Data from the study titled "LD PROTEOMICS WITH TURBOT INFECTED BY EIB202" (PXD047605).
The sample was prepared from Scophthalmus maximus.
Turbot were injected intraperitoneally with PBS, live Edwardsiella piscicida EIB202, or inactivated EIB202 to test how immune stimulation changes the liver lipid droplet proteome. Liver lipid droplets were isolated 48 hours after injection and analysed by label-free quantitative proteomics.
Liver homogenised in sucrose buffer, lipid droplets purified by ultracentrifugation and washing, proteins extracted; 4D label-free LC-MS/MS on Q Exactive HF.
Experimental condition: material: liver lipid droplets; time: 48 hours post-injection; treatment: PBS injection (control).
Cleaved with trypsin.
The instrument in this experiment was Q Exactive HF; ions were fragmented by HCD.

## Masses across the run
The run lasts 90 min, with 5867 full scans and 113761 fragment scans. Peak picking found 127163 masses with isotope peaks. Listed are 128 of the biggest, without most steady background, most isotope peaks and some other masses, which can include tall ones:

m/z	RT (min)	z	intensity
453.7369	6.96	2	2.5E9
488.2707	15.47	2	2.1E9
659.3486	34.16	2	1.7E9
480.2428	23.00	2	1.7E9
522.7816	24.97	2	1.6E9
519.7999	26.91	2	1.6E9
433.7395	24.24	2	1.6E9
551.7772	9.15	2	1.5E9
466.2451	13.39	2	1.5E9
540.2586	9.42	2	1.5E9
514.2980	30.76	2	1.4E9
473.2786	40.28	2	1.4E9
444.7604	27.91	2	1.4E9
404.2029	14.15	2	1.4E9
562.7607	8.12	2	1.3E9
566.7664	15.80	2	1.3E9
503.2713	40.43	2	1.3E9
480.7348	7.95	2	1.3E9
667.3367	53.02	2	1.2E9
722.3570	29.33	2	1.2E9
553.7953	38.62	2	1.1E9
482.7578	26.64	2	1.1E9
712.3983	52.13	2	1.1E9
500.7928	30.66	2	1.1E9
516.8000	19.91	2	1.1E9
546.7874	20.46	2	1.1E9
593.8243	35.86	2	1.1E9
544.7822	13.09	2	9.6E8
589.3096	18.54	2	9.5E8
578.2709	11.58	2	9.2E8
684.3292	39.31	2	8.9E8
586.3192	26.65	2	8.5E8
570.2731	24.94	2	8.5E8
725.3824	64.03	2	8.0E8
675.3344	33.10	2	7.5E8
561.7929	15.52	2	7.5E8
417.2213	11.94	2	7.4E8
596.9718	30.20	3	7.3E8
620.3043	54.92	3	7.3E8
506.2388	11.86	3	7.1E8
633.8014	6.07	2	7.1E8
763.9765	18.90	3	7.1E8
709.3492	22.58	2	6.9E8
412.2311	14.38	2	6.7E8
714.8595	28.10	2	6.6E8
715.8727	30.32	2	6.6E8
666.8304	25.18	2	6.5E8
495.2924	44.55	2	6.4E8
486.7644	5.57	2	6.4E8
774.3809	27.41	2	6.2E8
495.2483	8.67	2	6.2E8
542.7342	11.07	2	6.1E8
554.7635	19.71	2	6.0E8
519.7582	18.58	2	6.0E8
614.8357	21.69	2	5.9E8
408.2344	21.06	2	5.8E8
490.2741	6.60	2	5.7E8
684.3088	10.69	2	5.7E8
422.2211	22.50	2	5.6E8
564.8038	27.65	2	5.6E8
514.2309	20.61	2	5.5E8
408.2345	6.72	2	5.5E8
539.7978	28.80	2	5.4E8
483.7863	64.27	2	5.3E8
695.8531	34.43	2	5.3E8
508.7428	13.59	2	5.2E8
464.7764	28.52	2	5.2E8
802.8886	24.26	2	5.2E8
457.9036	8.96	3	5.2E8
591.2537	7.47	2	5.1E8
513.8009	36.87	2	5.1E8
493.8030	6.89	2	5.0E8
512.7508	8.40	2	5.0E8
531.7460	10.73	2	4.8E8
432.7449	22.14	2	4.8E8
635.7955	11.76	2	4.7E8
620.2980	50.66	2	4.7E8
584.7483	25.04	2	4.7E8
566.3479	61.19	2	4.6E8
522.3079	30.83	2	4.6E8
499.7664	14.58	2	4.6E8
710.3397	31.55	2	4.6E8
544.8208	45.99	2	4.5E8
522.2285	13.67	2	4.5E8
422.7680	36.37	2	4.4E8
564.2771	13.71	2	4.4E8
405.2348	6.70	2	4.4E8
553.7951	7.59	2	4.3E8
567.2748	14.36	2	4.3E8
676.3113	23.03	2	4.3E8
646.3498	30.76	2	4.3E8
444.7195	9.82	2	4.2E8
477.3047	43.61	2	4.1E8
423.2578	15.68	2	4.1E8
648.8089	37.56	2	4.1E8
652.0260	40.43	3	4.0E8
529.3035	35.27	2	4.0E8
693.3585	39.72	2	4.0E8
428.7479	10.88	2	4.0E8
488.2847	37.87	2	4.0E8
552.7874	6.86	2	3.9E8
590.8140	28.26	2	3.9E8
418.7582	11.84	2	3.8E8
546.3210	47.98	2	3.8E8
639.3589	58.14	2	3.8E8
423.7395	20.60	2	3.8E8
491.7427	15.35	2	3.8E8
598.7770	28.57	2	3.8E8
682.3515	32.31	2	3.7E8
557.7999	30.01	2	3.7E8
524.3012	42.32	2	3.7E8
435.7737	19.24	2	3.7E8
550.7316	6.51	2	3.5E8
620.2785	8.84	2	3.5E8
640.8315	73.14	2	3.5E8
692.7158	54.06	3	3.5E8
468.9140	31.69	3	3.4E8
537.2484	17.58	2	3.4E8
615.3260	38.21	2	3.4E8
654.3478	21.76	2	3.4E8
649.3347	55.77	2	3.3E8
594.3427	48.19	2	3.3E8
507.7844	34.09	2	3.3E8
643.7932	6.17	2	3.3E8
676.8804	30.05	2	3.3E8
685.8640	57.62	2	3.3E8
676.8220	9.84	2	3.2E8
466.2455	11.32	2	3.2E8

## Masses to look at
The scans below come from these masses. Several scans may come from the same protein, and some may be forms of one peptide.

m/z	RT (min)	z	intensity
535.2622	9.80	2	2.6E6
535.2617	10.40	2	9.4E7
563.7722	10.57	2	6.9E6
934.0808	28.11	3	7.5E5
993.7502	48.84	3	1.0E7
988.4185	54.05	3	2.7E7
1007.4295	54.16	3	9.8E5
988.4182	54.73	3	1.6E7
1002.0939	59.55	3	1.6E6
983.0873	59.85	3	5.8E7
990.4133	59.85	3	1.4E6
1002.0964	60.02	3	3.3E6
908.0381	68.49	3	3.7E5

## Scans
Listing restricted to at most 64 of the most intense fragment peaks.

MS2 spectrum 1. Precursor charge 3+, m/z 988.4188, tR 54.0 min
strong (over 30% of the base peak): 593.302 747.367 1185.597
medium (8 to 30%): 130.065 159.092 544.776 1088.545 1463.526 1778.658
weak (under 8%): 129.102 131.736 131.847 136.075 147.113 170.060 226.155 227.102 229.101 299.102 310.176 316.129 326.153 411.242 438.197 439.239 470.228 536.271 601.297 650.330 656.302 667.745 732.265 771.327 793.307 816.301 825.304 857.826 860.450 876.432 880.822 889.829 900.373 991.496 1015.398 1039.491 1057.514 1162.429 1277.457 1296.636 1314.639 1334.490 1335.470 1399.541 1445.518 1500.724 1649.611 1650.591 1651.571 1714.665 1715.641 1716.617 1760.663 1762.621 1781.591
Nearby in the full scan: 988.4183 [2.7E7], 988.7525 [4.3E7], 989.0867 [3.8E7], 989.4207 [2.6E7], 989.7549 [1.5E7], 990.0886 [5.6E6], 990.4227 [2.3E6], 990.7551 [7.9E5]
Interpreted peaks: 129.102 y1-H2O; 136.075 imm Y; 147.113 y1; 159.092 imm W; 226.155 b2; 227.102 b4-NH3++; 229.101 internal PM; 310.176 y2; 316.129 internal EW; 326.153 internal PPM; 438.197 internal PNPE; 439.239 internal PPMI; 470.228 b4; 536.271 y4; 544.776 y9++; 593.302 y10++; 650.330 internal PPMIPN; 656.302 b5; 667.745 b11++; 732.265 b12++; 747.367 y6; 771.327 b6; 816.301 b13-H2O++; 825.304 b13++; 860.450 y7; 880.822 b14-H2O++; 889.829 b14++; 900.373 b7; 991.496 y8; 1015.398 b8; 1088.545 y9; 1162.429 b9; 1185.597 y10; 1277.457 b10; 1296.636 y11-H2O; 1314.639 y11; 1334.490 b11; 1445.518 b12-H2O; 1463.526 b12; 1500.724 y12; 1649.611 b13; 1778.658 b14
Hits:
1. KPEDWDEDM[Oxidation]DGEWEPPMIPNPEYK | almost certain
From: Calreticulin (calr3b, A0A8D3C1W1)

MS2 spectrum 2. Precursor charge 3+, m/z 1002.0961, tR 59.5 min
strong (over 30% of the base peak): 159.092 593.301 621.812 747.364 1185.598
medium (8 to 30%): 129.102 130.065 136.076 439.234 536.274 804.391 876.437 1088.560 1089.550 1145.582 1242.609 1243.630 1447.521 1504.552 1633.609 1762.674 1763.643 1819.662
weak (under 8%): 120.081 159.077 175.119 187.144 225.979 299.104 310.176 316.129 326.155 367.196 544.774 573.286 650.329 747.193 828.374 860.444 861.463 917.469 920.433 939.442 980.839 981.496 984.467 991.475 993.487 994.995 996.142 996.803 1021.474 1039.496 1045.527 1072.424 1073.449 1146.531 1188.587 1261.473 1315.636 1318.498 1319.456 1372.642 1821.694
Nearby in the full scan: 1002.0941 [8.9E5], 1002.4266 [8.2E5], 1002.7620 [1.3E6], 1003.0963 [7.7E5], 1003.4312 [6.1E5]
Interpreted peaks: nothing assigned
Hits: no confident match

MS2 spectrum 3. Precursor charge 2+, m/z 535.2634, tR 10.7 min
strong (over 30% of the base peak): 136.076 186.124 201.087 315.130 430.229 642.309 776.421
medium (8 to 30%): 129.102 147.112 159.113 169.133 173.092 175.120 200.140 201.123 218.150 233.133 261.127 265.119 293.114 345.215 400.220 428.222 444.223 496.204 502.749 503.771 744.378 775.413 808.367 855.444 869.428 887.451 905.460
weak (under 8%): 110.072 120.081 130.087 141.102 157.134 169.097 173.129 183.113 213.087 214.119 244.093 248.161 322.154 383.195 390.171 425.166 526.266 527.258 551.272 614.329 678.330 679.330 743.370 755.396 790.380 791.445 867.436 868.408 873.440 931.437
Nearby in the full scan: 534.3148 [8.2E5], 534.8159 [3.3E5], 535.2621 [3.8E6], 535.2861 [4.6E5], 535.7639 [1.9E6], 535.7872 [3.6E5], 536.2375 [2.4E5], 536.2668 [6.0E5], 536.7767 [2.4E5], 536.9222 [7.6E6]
Interpreted peaks: 129.102 y1-H2O; 130.087 y1-NH3; 147.112 y1; 173.092 a2; 200.140 y2-H2O; 201.087 b2; 201.123 y2-NH3; 218.150 y2; 315.130 b3; 425.166 internal PDPD; 430.229 y4; 496.204 internal PDPDA; 642.309 y6; 755.396 y7; 869.428 y8
Hits:
1. AENIPDPDAK | almost certain
From: Calreticulin (calr3b, A0A8D3C1W1)

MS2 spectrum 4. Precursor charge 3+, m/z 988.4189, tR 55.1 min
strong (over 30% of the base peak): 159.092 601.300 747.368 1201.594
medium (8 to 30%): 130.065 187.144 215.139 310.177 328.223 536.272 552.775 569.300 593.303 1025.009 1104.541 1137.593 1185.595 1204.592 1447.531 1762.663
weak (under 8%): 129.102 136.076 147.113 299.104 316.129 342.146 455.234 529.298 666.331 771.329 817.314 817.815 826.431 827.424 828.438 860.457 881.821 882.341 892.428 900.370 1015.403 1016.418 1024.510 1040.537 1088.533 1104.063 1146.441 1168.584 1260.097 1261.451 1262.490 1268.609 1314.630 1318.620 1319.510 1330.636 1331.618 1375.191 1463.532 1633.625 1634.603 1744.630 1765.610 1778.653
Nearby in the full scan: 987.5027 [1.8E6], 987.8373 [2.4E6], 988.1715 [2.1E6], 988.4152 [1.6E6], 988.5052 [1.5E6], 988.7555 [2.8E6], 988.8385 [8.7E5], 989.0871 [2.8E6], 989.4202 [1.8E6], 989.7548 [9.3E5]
The same precursor as scan 1. A modification may sit on another residue here, which would move the fragments between the two sites. Shared peaks include scan 1's b6, b7, b8, y1, y2, y4, y6 and y7.
Interpreted peaks: 129.102 y1-H2O; 136.076 imm Y; 147.113 y1; 159.092 imm W; 310.177 y2; 316.129 internal EW; 342.146 internal PPM[Oxidation]; 455.234 internal PPM[Oxidation]I; 536.272 y4; 552.775 y9++; 569.300 y10-CH4SO++; 601.300 y10++; 666.331 internal PPM[Oxidation]IPN; 747.368 y6; 771.329 b6; 817.314 b13++; 817.815 b13++ M+1; 860.457 y7; 900.370 b7; 1015.403 b8; 1040.537 y9-CH4SO; 1104.541 y9; 1137.593 y10-CH4SO; 1146.441 b9; 1201.594 y10; 1330.636 y11; 1447.531 b12; 1633.625 b13; 1744.630 b14-H2O; 1762.663 b14
Hits:
1. KPEDWDEDMDGEWEPPM[Oxidation]IPNPEYK | almost certain
From: Calreticulin (calr3b, A0A8D3C1W1)

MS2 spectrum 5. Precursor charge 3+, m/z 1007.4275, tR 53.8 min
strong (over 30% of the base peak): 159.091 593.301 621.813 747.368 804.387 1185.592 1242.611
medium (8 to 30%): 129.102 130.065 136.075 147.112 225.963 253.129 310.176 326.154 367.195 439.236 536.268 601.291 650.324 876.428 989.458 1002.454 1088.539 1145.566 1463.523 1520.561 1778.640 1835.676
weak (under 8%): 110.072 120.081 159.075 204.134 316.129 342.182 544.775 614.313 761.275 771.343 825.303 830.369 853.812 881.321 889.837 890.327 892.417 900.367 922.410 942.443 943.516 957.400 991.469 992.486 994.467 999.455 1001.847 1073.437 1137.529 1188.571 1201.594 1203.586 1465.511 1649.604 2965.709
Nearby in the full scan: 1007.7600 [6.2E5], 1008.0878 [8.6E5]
Interpreted peaks: nothing assigned
Hits: no reliable match

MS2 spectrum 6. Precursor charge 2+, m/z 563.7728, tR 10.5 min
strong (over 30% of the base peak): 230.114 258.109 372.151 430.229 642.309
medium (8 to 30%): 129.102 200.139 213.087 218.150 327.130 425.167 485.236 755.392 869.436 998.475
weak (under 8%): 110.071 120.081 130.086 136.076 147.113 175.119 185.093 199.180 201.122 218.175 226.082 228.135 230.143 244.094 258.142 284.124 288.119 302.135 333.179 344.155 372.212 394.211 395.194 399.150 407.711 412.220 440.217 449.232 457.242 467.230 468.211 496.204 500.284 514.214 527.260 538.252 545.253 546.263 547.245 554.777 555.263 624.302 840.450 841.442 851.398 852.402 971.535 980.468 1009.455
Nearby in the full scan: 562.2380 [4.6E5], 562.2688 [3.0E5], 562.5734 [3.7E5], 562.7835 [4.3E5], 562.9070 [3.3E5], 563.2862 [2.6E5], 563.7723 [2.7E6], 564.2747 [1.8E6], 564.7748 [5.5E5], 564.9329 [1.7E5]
Compared with scan 3, this peptide measures about 57.02 Da heavier. The peaks in common include scan 3's y1, y2, y4, y6, y7 and y8. Moved by the same mass: that scan's b2 to 258.109, b3 to 372.151.
Interpreted peaks: 129.102 y1-H2O; 130.086 y1-NH3; 147.113 y1; 185.093 internal PD-CO; 200.139 y2-H2O; 201.122 y2-NH3; 213.087 internal PD; 218.150 y2; 226.082 internal EN-H2O; 228.135 internal NI; 230.114 a2; 244.094 internal EN; 258.109 b2; 284.124 internal PDA; 333.179 y3; 344.155 a3; 372.151 b3; 399.150 internal DPDA; 412.220 y4-H2O; 425.167 internal PDPD; 430.229 y4; 440.217 internal NIPD; 457.242 a4; 468.211 b4-NH3; 485.236 b4; 496.204 internal PDPDA; 545.253 y5; 555.263 prec-NH3++; 624.302 y6-H2O; 642.309 y6; 755.392 y7; 852.402 y8-NH3; 869.436 y8; 980.468 y9-H2O; 998.475 y9
Hits:
1. [Carbamidomethyl]-AENIPDPDAK | highly likely
From: Calreticulin (calr3b, A0A8D3C1W1)

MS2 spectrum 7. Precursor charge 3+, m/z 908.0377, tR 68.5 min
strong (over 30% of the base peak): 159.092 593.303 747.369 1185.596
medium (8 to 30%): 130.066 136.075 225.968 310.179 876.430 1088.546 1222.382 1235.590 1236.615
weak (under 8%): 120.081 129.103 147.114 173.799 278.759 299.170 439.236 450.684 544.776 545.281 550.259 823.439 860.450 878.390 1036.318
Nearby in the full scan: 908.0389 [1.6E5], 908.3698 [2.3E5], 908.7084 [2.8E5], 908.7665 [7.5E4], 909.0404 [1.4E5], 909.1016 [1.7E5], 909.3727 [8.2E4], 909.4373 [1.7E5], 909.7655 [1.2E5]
Relative to scan 1, the neutral mass is about 241.14 Da lighter. The peaks in common include that scan's y1, y2, y6, y7, y9, y9++, y10 and y10++. Shifted by that mass: scan 1's b10 to 1036.318 (b8 here), b12 to 1222.382 (b10 here).
Interpreted peaks: 129.103 y1-H2O; 136.075 imm Y; 147.114 y1; 159.092 imm W; 310.179 y2; 439.236 internal PPMI; 544.776 y9++; 545.281 y9++ M+1; 593.303 y10++; 747.369 y6; 860.450 y7; 1036.318 b8; 1088.546 y9; 1185.596 y10; 1222.382 b10
Hits:
1. EDWDEDMDGEWEPPMIPNPEYK | highly likely
From: Calreticulin (calr3b, A0A8D3C1W1)

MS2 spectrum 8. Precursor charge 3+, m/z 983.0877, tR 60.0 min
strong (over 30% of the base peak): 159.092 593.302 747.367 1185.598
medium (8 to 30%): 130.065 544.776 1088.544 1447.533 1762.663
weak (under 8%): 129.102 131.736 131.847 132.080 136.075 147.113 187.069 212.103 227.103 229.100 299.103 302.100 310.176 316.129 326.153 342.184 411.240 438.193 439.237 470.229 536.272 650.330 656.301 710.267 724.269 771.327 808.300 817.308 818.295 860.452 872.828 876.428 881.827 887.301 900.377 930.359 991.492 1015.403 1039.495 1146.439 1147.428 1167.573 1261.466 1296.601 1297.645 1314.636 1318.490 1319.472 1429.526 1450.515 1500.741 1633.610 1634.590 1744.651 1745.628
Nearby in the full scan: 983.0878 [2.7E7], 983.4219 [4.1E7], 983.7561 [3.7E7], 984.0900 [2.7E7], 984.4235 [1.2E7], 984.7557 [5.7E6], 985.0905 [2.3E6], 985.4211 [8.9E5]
Relative to scan 1, this peptide measures about 15.99 Da lighter. The peaks in common include scan 1's y6, y7, y8, y9, y9++, y10, y10++ and y11. Shifted by that mass, divided by the ion's charge: scan 1's b9 to 1146.439, b10 to 1261.466, b11 to 1318.490, b12 to 1447.533, b12++ to 724.269.
Interpreted peaks: 129.102 y1-H2O; 136.075 imm Y; 147.113 y1; 159.092 imm W; 212.103 internal PN; 227.103 b4-NH3++; 229.100 internal PM; 302.100 internal DGE; 310.176 y2; 316.129 internal EW; 326.153 internal PPM; 342.184 internal PMI; 439.237 internal PPMI; 470.229 b4; 536.272 y4; 544.776 y9++; 593.302 y10++; 650.330 internal PPMIPN; 656.301 b5; 724.269 b12++; 747.367 y6; 771.327 b6; 808.300 b13-H2O++; 817.308 b13++; 860.452 y7; 872.828 b14-H2O++; 881.827 b14++; 900.377 b7; 930.359 b15++; 991.492 y8; 1015.403 b8; 1088.544 y9; 1146.439 b9; 1185.598 y10; 1261.466 b10; 1314.636 y11; 1318.490 b11; 1429.526 b12-H2O; 1447.533 b12; 1633.610 b13; 1744.651 b14-H2O; 1745.628 b14-NH3; 1762.663 b14
Hits:
1. KPEDWDEDMDGEWEPPMIPNPEYK | almost certain
From: Calreticulin (calr3b, A0A8D3C1W1)

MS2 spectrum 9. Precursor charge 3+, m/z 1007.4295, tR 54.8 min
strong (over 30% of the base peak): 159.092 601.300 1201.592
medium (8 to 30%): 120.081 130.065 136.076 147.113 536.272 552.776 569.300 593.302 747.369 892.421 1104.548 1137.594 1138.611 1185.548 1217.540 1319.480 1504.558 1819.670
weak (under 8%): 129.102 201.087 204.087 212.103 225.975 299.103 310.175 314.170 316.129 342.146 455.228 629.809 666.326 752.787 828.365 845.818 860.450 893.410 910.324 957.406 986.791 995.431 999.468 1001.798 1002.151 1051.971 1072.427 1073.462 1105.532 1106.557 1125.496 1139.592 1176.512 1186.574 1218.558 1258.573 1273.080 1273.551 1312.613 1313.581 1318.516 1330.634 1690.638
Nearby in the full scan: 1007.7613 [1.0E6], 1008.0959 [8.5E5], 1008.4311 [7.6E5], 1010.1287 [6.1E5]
Interpreted peaks: 129.102 y1-H2O; 136.076 imm Y; 147.113 y1; 159.092 imm W; 212.103 internal PN; 310.175 y2; 316.129 internal EW; 342.146 internal PPM[Oxidation]; 536.272 y4; 552.776 y9++; 569.300 y10-CH4SO++; 601.300 y10++; 666.326 internal PPM[Oxidation]IPN; 747.369 y6; 752.787 b12++; 828.365 b6; 845.818 b13++; 860.450 y7; 910.324 b14++; 957.406 b7; 1072.427 b8; 1104.548 y9; 1137.594 y10-CH4SO; 1201.592 y10; 1312.613 y11-H2O; 1330.634 y11; 1504.558 b12; 1690.638 b13; 1819.670 b14
Hits:
1. KPE[Carbamidomethyl]DWDEDMDGEWEPPM[Oxidation]IPNPEYK | less likely
2. KPED[Carbamidomethyl]WDEDMDGEWEPPM[Oxidation]IPNPEYK | less likely
3. KPEDWD[Carbamidomethyl]EDMDGEWEPPM[Oxidation]IPNPEYK | less likely
4. [Carbamidomethyl]-KPEDWDEDMDGEWEPPM[Oxidation]IPNPEYK | less likely
The fragments leave the site open.
From: Calreticulin (calr3b, A0A8D3C1W1), if the peptide is right

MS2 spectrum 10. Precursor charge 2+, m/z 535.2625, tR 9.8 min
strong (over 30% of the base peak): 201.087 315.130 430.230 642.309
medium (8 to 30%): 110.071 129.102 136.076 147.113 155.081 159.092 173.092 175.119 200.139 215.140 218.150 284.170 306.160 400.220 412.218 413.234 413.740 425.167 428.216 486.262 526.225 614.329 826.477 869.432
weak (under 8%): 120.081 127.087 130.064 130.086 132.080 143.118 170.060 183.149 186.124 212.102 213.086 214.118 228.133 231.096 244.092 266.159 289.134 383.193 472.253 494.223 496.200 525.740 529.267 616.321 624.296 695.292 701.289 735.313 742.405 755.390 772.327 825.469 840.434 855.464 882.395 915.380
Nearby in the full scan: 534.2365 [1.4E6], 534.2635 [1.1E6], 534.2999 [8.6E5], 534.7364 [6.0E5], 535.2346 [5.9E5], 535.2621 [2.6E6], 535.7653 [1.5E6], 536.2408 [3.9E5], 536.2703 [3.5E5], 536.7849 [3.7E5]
The same precursor as scan 3. Recurring here: scan 3's b2, b3, y1, y2, y4, y6, y7 and y8.
Interpreted peaks: 129.102 y1-H2O; 130.086 y1-NH3; 147.113 y1; 173.092 a2; 200.139 y2-H2O; 201.087 b2; 213.086 internal PD; 218.150 y2; 228.133 internal NI; 244.092 internal EN; 315.130 b3; 400.220 a4; 412.218 y4-H2O; 425.167 internal PDPD; 428.216 b4; 430.230 y4; 496.200 internal PDPDA; 624.296 y6-H2O; 642.309 y6; 755.390 y7; 869.432 y8
Hits:
1. AENIPDPDAK | almost certain
From: Calreticulin (calr3b, A0A8D3C1W1)

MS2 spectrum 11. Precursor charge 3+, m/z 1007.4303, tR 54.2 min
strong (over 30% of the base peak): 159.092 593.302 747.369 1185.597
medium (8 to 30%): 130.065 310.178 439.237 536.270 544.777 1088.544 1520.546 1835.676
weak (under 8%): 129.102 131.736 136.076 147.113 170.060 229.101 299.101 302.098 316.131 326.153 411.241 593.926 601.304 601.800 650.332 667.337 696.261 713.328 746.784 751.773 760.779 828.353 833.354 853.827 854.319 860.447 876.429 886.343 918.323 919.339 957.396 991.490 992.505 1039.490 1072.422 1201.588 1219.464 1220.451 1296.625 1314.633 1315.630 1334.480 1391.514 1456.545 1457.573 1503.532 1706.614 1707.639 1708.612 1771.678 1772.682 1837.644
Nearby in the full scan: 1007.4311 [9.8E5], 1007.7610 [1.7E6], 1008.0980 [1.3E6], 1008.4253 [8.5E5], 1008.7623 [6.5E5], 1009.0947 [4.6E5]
Interpreted peaks: 129.102 y1-H2O; 136.076 imm Y; 147.113 y1; 159.092 imm W; 229.101 internal PM; 302.098 internal E[Carbamidomethyl]D; 310.178 y2; 316.131 internal EW; 326.153 internal PPM; 439.237 internal PPMI; 536.270 y4; 544.777 y9++; 593.302 y10++; 650.332 internal PPMIPN; 696.261 b11++; 713.328 b5; 747.369 y6; 751.773 b12-H2O++; 760.779 b12++; 828.353 b6; 853.827 b13++; 860.447 y7; 957.396 b7; 991.490 y8; 1072.422 b8; 1088.544 y9; 1185.597 y10; 1219.464 b9; 1296.625 y11-H2O; 1314.633 y11; 1315.630 y11 M+1; 1334.480 b10; 1391.514 b11; 1456.545 b12-CH4SO; 1503.532 b12-NH3; 1520.546 b12; 1706.614 b13; 1771.678 b14-CH4SO; 1772.682 b14-CH4SO M+1; 1835.676 b14
Hits:
1. KPE[Carbamidomethyl]DWDEDM[Oxidation]DGEWEPPMIPNPEYK | less likely
2. KPED[Carbamidomethyl]WDEDM[Oxidation]DGEWEPPMIPNPEYK | less likely
3. [Carbamidomethyl]-KPEDWDEDM[Oxidation]DGEWEPPMIPNPEYK | less likely
The fragments leave the site open.
From: Calreticulin (calr3b, A0A8D3C1W1), if the peptide is right

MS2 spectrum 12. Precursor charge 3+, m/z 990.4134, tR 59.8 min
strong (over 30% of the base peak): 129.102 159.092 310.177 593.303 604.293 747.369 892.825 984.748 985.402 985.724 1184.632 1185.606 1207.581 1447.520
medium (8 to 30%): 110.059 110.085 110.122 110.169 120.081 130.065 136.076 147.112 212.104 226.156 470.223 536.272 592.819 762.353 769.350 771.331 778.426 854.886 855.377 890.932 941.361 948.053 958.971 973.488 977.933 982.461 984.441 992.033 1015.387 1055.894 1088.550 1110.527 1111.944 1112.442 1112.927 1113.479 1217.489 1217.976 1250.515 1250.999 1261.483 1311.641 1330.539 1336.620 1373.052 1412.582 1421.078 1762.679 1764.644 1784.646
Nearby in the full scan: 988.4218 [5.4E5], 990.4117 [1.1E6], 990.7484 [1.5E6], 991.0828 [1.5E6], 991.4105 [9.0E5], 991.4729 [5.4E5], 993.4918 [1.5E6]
Relative to scan 8, the neutral mass is about 21.98 Da heavier. The peaks in common include that scan's b12, y1, y2, y4, y6, y9, y10 and y10++. Shifted by that mass, divided by the ion's charge: that scan's b14 to 1784.646, b14++ to 892.825, b15++ to 941.361, y11 to 1336.620.
Interpreted peaks: 129.102 y1-H2O; 136.076 imm Y; 147.112 y1; 159.092 imm W; 212.104 internal PN; 226.156 b2; 310.177 y2; 470.223 b4; 536.272 y4; 593.303 y10++; 747.369 y6; 771.331 b6; 854.886 y14++; 892.825 b14++; 941.361 b15++; 973.488 y8-H2O; 977.933 y16++; 984.748 prec-NH3+++; 1015.387 b8; 1088.550 y9; 1111.944 b18++; 1112.442 b18++ M+1; 1185.606 y10; 1217.489 b20++; 1250.515 y20++; 1261.483 b10; 1330.539 b22++; 1336.620 y11; 1412.582 y23-NH3++; 1421.078 y23++; 1447.520 b12; 1784.646 b14
Hits:
1. KPEDWDEDMDGEWEPPMIPNPEYK + a sodium ion in place of a proton (+21.982 Da) (site open) | highly likely
From: Calreticulin (calr3b, A0A8D3C1W1)

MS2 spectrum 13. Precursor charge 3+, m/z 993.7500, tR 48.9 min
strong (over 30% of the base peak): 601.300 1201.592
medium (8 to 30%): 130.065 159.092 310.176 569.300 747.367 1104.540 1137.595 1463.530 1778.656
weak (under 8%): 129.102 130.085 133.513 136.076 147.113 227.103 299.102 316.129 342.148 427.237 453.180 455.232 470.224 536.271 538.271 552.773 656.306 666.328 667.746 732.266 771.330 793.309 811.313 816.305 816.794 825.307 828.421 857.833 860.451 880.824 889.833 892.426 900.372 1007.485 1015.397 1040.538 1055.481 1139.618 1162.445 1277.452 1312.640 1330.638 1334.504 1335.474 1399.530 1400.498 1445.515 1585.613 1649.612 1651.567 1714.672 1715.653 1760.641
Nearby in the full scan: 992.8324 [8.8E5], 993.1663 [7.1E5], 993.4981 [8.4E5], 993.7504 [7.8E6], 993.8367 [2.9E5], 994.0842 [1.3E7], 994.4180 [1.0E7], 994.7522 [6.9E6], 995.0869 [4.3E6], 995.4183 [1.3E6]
Relative to scan 4, the neutral mass is about 15.99 Da heavier. The peaks in common include scan 4's y4, y6, y7, y9, y9++, y10, y10++ and y11. Shifted by that mass, divided by the ion's charge: scan 4's b9 to 1162.445, b12 to 1463.530, b13 to 1649.612, b13++ to 825.307, b14 to 1778.656.
Interpreted peaks: 129.102 y1-H2O; 130.085 y1-NH3; 136.076 imm Y; 147.113 y1; 159.092 imm W; 227.103 b4-NH3++; 310.176 y2; 316.129 internal EW; 342.148 internal PPM[Oxidation]; 455.232 internal PPM[Oxidation]I; 470.224 b4; 536.271 y4; 552.773 y9++; 569.300 y10-CH4SO++; 601.300 y10++; 656.306 b5; 666.328 internal PPM[Oxidation]IPN; 667.746 b11++; 732.266 b12++; 747.367 y6; 771.330 b6; 816.305 b13-H2O++; 816.794 b13-NH3++; 825.307 b13++; 860.451 y7; 880.824 b14-H2O++; 889.833 b14++; 900.372 b7; 1007.485 y8; 1015.397 b8; 1040.538 y9-CH4SO; 1104.540 y9; 1137.595 y10-CH4SO; 1162.445 b9; 1201.592 y10; 1277.452 b10; 1330.638 y11; 1399.530 b12-CH4SO; 1445.515 b12-H2O; 1463.530 b12; 1585.613 b13-CH4SO; 1649.612 b13; 1760.641 b14-H2O; 1778.656 b14
Hits:
1. KPEDWDEDM[Oxidation]DGEWEPPM[Oxidation]IPNPEYK | almost certain
From: Calreticulin (calr3b, A0A8D3C1W1)

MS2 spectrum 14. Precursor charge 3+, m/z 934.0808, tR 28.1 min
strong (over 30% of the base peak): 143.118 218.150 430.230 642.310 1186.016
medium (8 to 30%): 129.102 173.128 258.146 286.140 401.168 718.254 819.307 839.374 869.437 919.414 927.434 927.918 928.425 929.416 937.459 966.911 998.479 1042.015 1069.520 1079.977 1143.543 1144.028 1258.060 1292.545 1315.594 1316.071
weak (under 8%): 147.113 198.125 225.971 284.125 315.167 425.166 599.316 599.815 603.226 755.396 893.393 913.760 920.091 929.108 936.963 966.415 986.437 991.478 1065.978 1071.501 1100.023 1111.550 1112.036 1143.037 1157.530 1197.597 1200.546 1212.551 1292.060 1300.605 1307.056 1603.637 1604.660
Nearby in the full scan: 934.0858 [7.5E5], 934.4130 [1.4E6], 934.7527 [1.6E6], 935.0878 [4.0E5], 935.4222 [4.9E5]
Interpreted peaks: 129.102 y1-H2O; 143.118 a1; 147.113 y1; 218.150 y2; 258.146 a2; 284.125 internal PDA; 286.140 b2; 315.167 y3-H2O; 401.168 b3; 425.166 internal PDPD; 430.230 y4; 599.316 y11++; 599.815 y11++ M+1; 603.226 b5; 642.310 y6; 718.254 b6; 755.396 y7; 819.307 b7; 869.437 y8; 927.434 y16++; 966.415 b16++; 966.911 b16++ M+1; 991.478 y17++; 998.479 y9; 1042.015 y18++; 1069.520 y10; 1079.977 b18++; 1186.016 b20++; 1200.546 y21++; 1258.060 y22++; 1292.060 b22++; 1307.056 y23-NH3++; 1603.637 b13
Hits:
1. [Carbamidomethyl]-IDDSDDTKPEEWDKAENIPDPDAK | about even
2. ID[Carbamidomethyl]DSDDTKPEEWDKAENIPDPDAK | less likely
The fragments leave the site open.
From: Calreticulin (calr3b, A0A8D3C1W1), if the peptide is right

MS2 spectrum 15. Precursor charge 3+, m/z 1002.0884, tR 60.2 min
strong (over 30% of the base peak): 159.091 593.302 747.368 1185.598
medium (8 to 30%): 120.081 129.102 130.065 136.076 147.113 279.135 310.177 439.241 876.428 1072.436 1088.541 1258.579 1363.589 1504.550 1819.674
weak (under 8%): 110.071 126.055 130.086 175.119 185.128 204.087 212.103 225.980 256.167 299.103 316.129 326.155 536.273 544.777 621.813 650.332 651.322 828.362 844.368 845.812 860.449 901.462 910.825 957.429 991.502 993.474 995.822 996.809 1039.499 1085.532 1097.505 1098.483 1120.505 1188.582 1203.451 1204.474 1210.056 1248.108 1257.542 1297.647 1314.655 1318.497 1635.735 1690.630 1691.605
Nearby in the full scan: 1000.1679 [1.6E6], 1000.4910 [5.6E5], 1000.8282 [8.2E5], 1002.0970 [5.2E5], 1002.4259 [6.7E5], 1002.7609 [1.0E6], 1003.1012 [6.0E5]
Interpreted peaks: 129.102 y1-H2O; 130.086 y1-NH3; 136.076 imm Y; 147.113 y1; 159.091 imm W; 212.103 internal PN; 310.177 y2; 316.129 internal EW; 326.155 internal PPM; 439.241 internal PPMI; 536.273 y4; 544.777 y9++; 593.302 y10++; 650.332 internal PPMIPN; 747.368 y6; 828.362 b6; 845.812 b13++; 860.449 y7; 991.502 y8; 1072.436 b8; 1088.541 y9; 1185.598 y10; 1203.451 b9; 1314.655 y11; 1318.497 b10; 1504.550 b12; 1690.630 b13; 1819.674 b14
Hits:
1. KPE[Carbamidomethyl]DWDEDMDGEWEPPMIPNPEYK | less likely
2. KPED[Carbamidomethyl]WDEDMDGEWEPPMIPNPEYK | less likely
3. KPEDWD[Carbamidomethyl]EDMDGEWEPPMIPNPEYK | less likely
4. K[Carbamidomethyl]PEDWDEDMDGEWEPPMIPNPEYK | less likely
The fragments leave the site open.
From: Calreticulin (calr3b, A0A8D3C1W1), if the peptide is right

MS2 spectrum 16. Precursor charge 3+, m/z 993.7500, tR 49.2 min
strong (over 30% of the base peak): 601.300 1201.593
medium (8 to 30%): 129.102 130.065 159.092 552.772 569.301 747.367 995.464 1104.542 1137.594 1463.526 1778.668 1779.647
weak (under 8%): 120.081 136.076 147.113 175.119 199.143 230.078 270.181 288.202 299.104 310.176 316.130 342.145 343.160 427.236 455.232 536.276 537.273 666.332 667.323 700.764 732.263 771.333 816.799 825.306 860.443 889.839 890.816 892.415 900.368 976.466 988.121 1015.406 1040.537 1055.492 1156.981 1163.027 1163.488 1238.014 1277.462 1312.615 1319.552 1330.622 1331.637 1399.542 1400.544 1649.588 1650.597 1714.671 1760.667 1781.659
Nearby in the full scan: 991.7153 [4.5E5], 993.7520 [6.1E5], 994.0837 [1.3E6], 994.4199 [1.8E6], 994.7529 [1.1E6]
Same precursor as scan 13 and at about the same time. The peaks in common include scan 13's y4, y6, y7, y9, y9++, y10, y10++ and y11.
Interpreted peaks: 129.102 y1-H2O; 136.076 imm Y; 147.113 y1; 159.092 imm W; 310.176 y2; 316.130 internal EW; 455.232 internal PPM[Oxidation]I; 536.276 y4; 552.772 y9++; 569.301 y10-CH4SO++; 601.300 y10++; 666.332 internal PPM[Oxidation]IPN; 732.263 b12++; 747.367 y6; 771.333 b6; 816.799 b13-NH3++; 825.306 b13++; 860.443 y7; 889.839 b14++; 900.368 b7; 1015.406 b8; 1040.537 y9-CH4SO; 1104.542 y9; 1137.594 y10-CH4SO; 1201.593 y10; 1277.462 b10; 1312.615 y11-H2O; 1330.622 y11; 1331.637 y11 M+1; 1463.526 b12; 1649.588 b13; 1650.597 b13 M+1; 1760.667 b14-H2O; 1778.668 b14
Hits:
1. KPEDWDEDM[Oxidation]DGEWEPPM[Oxidation]IPNPEYK | almost certain
From: Calreticulin (calr3b, A0A8D3C1W1)

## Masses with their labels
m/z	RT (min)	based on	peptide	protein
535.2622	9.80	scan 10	AENIPDPDAK	calr3b
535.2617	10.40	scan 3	AENIPDPDAK	calr3b
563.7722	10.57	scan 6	[Carbamidomethyl]-AENIPDPDAK	calr3b
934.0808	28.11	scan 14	[Carbamidomethyl]-IDDSDDTKPEEWDKAENIPDPDAK (only a guess)	calr3b, if the peptide is right
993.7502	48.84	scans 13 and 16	KPEDWDEDM[Oxidation]DGEWEPPM[Oxidation]IPNPEYK	calr3b
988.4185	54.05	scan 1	KPEDWDEDM[Oxidation]DGEWEPPMIPNPEYK	calr3b
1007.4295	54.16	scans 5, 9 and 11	KPE[Carbamidomethyl]DWDEDM[Oxidation]DGEWEPPMIPNPEYK (only a guess)	calr3b, if the peptide is right
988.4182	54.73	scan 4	KPEDWDEDMDGEWEPPM[Oxidation]IPNPEYK	calr3b
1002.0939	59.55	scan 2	unknown	-
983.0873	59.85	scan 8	KPEDWDEDMDGEWEPPMIPNPEYK	calr3b
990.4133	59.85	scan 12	KPEDWDEDMDGEWEPPMIPNPEYK + a sodium ion in place of a proton (+21.982 Da) (site open)	calr3b
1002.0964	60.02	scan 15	KPE[Carbamidomethyl]DWDEDMDGEWEPPMIPNPEYK (only a guess)	calr3b, if the peptide is right
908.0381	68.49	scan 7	EDWDEDMDGEWEPPMIPNPEYK	calr3b

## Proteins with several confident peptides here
- Scans 1, 3, 4, 6, 7, 8, 10, 12, 13 and 16: 3 peptides of Calreticulin (calr3b, A0A8D3C1W1). These scans cover residues 242-275 of its 424 residues. Scans 9, 11, 14 and 15 may belong here too.